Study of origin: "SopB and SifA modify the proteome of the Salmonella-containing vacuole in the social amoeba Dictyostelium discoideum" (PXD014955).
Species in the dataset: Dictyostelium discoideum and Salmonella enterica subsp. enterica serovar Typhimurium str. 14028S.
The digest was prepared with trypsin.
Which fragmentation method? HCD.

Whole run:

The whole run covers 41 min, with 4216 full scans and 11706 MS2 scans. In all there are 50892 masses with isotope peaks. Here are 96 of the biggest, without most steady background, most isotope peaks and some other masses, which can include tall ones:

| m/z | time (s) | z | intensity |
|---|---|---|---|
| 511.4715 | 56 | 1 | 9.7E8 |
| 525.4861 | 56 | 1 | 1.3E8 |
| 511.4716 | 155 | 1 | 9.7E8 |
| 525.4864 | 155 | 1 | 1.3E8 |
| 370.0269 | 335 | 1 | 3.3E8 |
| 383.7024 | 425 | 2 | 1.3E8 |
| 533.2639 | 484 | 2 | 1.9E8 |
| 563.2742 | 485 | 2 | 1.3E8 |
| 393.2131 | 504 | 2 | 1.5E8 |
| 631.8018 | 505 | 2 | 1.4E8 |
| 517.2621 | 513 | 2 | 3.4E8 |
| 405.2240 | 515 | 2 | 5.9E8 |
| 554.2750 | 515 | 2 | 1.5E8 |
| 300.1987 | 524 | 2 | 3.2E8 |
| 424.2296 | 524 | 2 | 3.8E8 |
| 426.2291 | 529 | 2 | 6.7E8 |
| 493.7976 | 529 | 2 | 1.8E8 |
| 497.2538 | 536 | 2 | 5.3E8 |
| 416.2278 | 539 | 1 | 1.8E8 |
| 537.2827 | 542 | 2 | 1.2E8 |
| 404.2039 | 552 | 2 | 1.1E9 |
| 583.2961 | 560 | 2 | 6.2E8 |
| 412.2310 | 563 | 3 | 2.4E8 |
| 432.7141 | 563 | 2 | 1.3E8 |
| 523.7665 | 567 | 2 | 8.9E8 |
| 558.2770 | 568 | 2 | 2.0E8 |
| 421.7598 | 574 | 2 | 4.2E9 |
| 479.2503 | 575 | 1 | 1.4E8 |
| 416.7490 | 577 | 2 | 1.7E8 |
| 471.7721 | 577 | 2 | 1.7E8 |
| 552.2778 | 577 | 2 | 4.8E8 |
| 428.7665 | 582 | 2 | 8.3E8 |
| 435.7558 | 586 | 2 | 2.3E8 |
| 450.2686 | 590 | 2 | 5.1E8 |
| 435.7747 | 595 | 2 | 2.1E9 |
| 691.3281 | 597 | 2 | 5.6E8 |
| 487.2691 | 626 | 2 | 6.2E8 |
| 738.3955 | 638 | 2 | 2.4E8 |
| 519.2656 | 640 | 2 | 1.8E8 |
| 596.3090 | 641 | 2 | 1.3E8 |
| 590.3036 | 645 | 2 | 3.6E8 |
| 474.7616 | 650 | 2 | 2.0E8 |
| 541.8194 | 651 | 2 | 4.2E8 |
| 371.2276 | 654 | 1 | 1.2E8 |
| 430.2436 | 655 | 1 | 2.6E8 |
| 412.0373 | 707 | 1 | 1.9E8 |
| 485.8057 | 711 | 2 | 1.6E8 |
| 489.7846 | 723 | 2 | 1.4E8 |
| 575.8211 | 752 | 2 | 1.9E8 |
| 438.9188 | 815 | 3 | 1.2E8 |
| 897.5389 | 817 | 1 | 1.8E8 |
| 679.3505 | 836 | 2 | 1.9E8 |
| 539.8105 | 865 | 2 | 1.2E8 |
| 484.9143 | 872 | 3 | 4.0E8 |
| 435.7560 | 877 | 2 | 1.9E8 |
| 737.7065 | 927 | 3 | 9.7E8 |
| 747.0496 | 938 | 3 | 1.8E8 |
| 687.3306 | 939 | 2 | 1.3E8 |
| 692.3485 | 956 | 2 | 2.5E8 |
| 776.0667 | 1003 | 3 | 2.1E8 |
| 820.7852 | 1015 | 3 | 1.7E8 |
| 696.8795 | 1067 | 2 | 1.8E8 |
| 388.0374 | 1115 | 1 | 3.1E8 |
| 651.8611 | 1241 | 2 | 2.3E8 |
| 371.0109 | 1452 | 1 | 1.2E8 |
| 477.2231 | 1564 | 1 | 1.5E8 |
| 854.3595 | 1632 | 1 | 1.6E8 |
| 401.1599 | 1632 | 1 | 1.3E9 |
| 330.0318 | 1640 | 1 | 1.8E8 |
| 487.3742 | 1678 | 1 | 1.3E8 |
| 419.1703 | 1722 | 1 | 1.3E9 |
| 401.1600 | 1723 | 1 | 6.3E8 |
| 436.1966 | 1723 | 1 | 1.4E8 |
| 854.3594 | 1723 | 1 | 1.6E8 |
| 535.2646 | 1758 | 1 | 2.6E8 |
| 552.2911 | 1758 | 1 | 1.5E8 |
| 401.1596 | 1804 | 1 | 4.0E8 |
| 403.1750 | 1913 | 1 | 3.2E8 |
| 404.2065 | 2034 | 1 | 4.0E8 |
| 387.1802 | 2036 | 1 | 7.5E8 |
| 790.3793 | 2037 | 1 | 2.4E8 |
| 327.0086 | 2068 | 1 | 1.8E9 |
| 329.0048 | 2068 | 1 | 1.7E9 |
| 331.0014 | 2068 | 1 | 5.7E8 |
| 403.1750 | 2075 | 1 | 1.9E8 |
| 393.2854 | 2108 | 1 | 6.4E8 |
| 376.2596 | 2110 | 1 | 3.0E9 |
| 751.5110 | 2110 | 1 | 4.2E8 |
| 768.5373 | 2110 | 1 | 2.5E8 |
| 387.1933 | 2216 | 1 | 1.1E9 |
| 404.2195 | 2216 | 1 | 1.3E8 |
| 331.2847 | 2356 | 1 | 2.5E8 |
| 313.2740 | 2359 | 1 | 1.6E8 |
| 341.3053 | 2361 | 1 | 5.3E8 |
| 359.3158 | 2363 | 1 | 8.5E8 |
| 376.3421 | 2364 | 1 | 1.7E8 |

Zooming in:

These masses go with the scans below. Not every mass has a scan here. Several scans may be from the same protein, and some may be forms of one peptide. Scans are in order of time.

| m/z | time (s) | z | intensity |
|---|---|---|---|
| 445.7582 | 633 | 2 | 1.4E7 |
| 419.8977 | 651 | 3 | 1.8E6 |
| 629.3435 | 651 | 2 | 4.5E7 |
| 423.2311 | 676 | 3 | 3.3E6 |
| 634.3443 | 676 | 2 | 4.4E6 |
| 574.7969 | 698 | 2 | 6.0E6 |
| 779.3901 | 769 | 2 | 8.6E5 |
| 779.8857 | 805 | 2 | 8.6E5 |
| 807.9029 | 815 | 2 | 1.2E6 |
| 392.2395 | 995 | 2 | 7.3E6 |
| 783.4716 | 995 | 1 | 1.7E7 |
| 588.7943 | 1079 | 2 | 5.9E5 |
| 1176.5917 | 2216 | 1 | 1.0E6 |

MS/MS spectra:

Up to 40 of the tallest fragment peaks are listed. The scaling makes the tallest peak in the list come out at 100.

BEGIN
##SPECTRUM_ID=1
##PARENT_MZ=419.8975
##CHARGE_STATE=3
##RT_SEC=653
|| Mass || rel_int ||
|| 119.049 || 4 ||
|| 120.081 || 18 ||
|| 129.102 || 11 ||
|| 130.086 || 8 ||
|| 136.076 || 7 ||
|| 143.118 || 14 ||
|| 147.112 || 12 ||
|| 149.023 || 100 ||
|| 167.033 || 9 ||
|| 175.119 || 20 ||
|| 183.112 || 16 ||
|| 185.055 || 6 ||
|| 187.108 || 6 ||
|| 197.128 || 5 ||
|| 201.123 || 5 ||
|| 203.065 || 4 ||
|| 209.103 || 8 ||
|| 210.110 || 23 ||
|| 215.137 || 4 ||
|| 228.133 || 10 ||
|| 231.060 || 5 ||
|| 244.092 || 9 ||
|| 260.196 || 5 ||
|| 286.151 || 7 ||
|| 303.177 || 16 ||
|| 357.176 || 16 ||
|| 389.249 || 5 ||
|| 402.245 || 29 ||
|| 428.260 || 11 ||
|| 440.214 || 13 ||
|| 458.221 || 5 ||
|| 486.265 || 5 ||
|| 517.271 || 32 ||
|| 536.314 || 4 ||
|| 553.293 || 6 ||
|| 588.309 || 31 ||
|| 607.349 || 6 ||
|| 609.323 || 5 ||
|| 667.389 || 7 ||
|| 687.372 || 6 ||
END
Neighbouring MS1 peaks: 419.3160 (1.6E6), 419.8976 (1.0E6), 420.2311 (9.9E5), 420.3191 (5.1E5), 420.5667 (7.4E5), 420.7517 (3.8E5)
Putative peptide: INEITVADVQR
Confidence: confident
Annotated peaks:
175.119  y1
228.133  b2
286.151  y2-NH3
303.177  y2
357.176  b3
402.245  y3
458.221  int. NEIT
517.271  y4
553.293  b5-H2O
588.309  y5
687.372  y6

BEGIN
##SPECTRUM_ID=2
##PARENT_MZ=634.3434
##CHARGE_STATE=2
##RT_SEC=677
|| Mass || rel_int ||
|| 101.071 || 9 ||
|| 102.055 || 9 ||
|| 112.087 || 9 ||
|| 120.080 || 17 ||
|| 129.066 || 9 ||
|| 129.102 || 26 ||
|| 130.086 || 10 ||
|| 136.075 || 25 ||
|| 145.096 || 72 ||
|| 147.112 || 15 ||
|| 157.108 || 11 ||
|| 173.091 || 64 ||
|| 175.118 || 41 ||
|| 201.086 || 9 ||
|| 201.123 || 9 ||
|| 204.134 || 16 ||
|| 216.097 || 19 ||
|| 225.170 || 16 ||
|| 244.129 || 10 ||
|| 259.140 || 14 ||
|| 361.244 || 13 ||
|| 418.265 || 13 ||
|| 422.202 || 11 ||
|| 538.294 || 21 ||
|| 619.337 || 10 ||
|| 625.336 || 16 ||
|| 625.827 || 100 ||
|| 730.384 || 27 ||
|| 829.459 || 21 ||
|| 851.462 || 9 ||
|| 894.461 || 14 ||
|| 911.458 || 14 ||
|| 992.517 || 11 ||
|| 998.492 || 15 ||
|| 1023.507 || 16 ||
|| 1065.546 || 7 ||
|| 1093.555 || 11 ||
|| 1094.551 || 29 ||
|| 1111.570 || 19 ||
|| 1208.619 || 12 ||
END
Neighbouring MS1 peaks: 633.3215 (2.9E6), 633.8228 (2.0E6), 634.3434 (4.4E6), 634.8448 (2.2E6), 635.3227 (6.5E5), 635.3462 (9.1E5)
Putative peptide: RLSPFEVYTR
Confidence: confident
Annotated peaks:
102.055  imm(E)
112.087  imm(R-NH3)
120.080  imm(F)
136.075  imm(Y)
157.108  y1-H2O
175.118  y1
201.123  int. LS
259.140  y2-NH3
422.202  y3-NH3
538.294  y4
625.336  precursor-H2O²⁺
625.827  precursor-NH3²⁺
730.384  b6
829.459  b7
911.458  y7
992.517  b8
998.492  y8
1093.555  b9
1094.551  y9-NH3
1111.570  y9

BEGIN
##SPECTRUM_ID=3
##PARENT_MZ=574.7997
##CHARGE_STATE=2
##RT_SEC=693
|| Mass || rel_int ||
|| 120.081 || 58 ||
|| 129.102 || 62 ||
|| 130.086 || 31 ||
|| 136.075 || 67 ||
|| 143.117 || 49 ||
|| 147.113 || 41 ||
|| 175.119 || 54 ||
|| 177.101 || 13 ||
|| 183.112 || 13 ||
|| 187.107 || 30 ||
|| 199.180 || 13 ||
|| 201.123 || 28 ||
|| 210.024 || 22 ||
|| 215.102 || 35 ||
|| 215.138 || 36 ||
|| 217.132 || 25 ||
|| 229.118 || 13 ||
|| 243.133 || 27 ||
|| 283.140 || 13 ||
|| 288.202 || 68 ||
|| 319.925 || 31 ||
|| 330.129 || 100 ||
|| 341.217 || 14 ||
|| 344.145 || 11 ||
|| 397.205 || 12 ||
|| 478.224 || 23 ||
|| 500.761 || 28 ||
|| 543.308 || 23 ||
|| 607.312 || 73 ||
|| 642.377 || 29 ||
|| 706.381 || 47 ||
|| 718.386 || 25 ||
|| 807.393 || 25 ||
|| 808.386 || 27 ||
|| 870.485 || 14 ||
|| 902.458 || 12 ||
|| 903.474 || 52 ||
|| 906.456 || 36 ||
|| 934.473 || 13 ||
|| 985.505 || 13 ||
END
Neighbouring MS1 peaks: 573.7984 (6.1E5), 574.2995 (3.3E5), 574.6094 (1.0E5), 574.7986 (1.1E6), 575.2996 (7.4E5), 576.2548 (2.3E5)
Putative peptide: VDDLVAEM[Oxidation]LK
Confidence: likely
Annotated peaks:
129.102  y1-H2O
130.086  y1-NH3
147.113  y1
187.107  a2
215.102  b2
330.129  b3
344.145  int. DDL
607.312  y5
642.377  y6-CH4SO
706.381  y6

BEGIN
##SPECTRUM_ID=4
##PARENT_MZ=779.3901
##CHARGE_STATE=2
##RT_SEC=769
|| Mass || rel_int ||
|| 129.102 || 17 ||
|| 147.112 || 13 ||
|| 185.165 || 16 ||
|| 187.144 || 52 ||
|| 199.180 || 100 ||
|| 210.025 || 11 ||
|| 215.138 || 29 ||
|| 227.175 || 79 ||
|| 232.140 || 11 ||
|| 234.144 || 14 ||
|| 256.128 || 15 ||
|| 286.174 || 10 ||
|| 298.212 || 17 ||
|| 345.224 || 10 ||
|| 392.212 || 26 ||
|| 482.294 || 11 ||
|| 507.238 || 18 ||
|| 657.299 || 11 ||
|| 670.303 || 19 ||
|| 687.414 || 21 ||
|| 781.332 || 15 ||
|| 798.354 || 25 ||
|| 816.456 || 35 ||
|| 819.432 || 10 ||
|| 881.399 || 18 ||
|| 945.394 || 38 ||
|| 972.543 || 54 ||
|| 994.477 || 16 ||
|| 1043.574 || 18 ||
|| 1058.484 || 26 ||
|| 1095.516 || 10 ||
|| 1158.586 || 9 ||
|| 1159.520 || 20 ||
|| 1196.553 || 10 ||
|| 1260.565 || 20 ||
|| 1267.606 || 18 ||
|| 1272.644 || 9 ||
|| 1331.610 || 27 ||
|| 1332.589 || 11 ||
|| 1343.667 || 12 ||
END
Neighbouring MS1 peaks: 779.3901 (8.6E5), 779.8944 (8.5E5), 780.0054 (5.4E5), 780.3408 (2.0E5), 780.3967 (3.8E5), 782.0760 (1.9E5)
Putative peptide: LLATTLM[Oxidation]QYDGTSK
Confidence: probable
Annotated peaks:
129.102  y1-H2O
147.112  y1
199.180  a2
227.175  b2
234.144  y2
298.212  b3
392.212  y4
482.294  b5-H2O
507.238  y5
657.299  y12-H2O²⁺
670.303  y6
781.332  y7-NH3
798.354  y7
881.399  y8-CH4SO
945.394  y8
994.477  y9-CH4SO
1058.484  y9
1159.520  y10
1260.565  y11
1267.606  y12-CH4SO
1331.610  y12
Likely co-fragmented peptide: TIANNAGVEGSVVIGR, 2+, precursor 778.92. Ions: b2 215.138, y2 232.140, b3 286.174, y3 345.224, y7 687.414, y8 816.456, y10 972.543, y11 1043.574

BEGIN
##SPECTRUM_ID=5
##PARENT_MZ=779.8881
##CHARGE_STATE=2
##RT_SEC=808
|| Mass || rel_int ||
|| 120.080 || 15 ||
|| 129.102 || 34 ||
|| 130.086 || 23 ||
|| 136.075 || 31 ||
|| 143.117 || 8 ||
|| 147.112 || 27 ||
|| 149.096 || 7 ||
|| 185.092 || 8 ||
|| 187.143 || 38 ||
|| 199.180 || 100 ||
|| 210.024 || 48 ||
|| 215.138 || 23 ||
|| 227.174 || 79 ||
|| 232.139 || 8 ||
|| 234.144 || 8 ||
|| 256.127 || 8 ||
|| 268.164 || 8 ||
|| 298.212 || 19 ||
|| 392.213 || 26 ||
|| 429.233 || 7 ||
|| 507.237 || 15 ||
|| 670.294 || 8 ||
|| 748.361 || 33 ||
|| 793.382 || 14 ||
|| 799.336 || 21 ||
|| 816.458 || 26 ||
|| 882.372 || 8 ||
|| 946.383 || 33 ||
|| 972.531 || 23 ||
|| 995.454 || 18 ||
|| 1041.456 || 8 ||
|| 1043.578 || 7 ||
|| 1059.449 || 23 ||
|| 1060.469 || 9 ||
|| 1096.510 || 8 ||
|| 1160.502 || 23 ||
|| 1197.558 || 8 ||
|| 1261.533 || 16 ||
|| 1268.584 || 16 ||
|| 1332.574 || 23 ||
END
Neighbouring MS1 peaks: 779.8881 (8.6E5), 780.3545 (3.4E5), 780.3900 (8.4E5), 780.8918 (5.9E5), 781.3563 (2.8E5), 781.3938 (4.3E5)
Compared with scan 4, this peptide measures about 1.00 Da heavier. Shared peaks include that scan's b2, b3, y1, y2, y4, y5 and y6. Shifted by that mass: that scan's y7 to 799.336, y8 to 946.383, y10 to 1160.502, y11 to 1261.533.
Putative peptide: LLATTLM[Oxidation]Q[Deamidated]YDGTSK
Confidence: confident
Annotated peaks:
129.102  y1-H2O
130.086  y1-NH3
136.075  imm(Y)
147.112  y1
187.143  int. TL-CO
199.180  a2
215.138  int. TL
227.174  b2
234.144  y2
298.212  b3
392.213  y4
507.237  y5
670.294  y6
799.336  y7
946.383  y8
1041.456  y9-H2O
1059.449  y9
1096.510  y10-CH4SO
1160.502  y10
1197.558  y11-CH4SO
1261.533  y11
1268.584  y12-CH4SO
1332.574  y12

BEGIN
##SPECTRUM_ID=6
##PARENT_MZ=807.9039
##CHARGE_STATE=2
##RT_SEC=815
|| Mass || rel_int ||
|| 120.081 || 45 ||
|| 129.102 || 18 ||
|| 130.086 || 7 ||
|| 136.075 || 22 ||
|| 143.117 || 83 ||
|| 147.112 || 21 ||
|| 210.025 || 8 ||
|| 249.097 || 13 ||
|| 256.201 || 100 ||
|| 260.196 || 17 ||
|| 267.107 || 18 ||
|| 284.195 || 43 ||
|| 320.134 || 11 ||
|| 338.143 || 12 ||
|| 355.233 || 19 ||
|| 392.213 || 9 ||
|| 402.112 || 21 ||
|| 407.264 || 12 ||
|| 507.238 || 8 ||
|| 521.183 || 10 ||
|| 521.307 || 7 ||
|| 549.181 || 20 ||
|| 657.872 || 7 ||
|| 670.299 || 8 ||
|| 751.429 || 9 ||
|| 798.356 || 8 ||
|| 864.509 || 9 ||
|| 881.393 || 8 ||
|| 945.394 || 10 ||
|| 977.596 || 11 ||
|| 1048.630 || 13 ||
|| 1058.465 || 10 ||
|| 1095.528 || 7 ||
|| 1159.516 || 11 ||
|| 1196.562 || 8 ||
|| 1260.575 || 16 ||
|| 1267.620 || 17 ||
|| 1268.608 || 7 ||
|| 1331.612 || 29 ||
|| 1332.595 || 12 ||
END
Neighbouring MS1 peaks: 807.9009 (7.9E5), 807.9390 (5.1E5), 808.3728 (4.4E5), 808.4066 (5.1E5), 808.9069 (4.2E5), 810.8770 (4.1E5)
Relative to scan 4, this peptide measures about 57.03 Da heavier. Shared peaks include that scan's y5, y6, y7, y8, y9, y10, y11 and y12. Shifted by that mass: that scan's b2 to 284.195, b3 to 355.233.
Putative peptide: [Carbamidomethyl]-LLATTLM[Oxidation]QYDGTSK
Confidence: likely
Annotated peaks:
129.102  y1-H2O
130.086  y1-NH3
136.075  imm(Y)
143.117  a1
147.112  y1
256.201  a2
284.195  b2
355.233  b3
392.213  y4
507.238  y5
670.299  y6
798.356  y7
881.393  y8-CH4SO
945.394  y8
1058.465  y9
1095.528  y10-CH4SO
1159.516  y10
1260.575  y11
1331.612  y12

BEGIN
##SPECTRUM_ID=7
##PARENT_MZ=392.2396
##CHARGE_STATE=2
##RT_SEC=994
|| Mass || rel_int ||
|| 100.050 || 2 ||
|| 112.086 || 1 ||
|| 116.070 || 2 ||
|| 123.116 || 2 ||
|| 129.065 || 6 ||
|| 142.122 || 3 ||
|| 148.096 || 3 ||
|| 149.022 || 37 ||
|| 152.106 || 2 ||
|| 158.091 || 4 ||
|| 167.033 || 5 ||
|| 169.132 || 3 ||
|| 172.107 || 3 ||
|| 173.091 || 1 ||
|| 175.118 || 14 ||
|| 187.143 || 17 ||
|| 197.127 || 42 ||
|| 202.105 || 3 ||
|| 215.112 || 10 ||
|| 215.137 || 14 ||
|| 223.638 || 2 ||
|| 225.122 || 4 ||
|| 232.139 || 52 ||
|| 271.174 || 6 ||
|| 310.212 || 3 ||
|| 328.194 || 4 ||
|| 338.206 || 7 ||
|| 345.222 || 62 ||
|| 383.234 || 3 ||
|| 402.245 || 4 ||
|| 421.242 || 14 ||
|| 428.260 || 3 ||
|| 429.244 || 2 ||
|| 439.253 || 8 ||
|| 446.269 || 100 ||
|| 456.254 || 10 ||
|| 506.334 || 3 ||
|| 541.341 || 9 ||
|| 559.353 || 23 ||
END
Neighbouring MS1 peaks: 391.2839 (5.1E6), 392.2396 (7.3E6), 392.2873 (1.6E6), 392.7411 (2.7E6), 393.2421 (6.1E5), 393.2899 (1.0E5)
Putative peptide: [Gln->pyro-Glu]-QILTLGR
Confidence: confident
Annotated peaks:
112.086  imm(R-NH3)
158.091  y1-NH3
175.118  y1
187.143  int. LT-CO
197.127  a2
215.112  y2-NH3
215.137  int. LT
223.638  y4²⁺
225.122  b2
232.139  y2
271.174  y5-H2O²⁺
310.212  a3
328.194  y3-NH3
338.206  b3
345.222  y3
383.234  precursor-H2O²⁺
421.242  b4-H2O
428.260  y4-H2O
429.244  y4-NH3
439.253  b4
446.269  y4
541.341  y5-H2O
559.353  y5

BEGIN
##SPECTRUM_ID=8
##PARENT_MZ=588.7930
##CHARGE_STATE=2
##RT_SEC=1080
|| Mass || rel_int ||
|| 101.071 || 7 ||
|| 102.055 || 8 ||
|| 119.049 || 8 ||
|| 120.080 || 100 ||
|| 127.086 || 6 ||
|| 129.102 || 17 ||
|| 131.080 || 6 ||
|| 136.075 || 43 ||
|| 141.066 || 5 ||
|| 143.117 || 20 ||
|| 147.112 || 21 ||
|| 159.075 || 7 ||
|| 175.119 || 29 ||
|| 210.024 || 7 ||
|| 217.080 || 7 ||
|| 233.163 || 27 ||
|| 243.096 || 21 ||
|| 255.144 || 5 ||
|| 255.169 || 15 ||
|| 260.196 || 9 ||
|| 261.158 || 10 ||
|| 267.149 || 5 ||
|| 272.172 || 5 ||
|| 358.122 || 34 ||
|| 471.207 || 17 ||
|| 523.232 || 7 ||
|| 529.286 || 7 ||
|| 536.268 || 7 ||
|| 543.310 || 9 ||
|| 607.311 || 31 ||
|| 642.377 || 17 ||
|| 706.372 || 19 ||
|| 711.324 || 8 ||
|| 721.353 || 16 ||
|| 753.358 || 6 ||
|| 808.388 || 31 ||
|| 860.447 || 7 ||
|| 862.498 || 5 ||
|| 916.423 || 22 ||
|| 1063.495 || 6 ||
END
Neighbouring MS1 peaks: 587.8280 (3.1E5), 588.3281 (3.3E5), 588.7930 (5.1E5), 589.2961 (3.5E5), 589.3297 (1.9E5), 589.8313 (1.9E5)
Putative peptide: [Formyl]-VDDLVAEM[Oxidation]LK
Confidence: probable
Annotated peaks:
102.055  imm(E)
129.102  y1-H2O
147.112  y1
243.096  b2
260.196  y2
358.122  b3
471.207  b4
536.268  y4
543.310  y5-CH4SO
607.311  y5
642.377  y6-CH4SO
706.372  y6

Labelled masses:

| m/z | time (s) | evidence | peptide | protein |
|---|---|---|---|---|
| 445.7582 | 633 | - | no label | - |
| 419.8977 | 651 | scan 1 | INEITVADVQR | mppB |
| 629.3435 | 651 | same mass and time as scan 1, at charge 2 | INEITVADVQR | mppB |
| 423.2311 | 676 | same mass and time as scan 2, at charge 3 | RLSPFEVYTR | mppB |
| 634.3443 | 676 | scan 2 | RLSPFEVYTR | mppB |
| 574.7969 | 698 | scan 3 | VDDLVAEM[Oxidation]LK (uncertain) | mppB, if the peptide is right |
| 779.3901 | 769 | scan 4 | LLATTLM[Oxidation]QYDGTSK | mppB |
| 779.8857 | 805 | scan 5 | LLATTLM[Oxidation]Q[Deamidated]YDGTSK | mppB |
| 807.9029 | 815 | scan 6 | [Carbamidomethyl]-LLATTLM[Oxidation]QYDGTSK (uncertain) | mppB, if the peptide is right |
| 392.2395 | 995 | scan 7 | [Gln->pyro-Glu]-QILTLGR | mppB (or a close relative) |
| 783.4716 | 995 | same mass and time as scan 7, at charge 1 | [Gln->pyro-Glu]-QILTLGR | mppB (or a close relative) |
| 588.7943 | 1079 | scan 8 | [Formyl]-VDDLVAEM[Oxidation]LK | mppB |
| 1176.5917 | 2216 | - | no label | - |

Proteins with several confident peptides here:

- Scans 1, 2, 4, 5, 7 and 8: 5 peptides of Mitochondrial-processing peptidase subunit beta (mppB, Q4W6B5). These scans cover residues 354-363, 384-397 and 405-432 of its 469 residues. 1 of the peptides could also come from a close relative. Scans 3 and 6 may belong here too.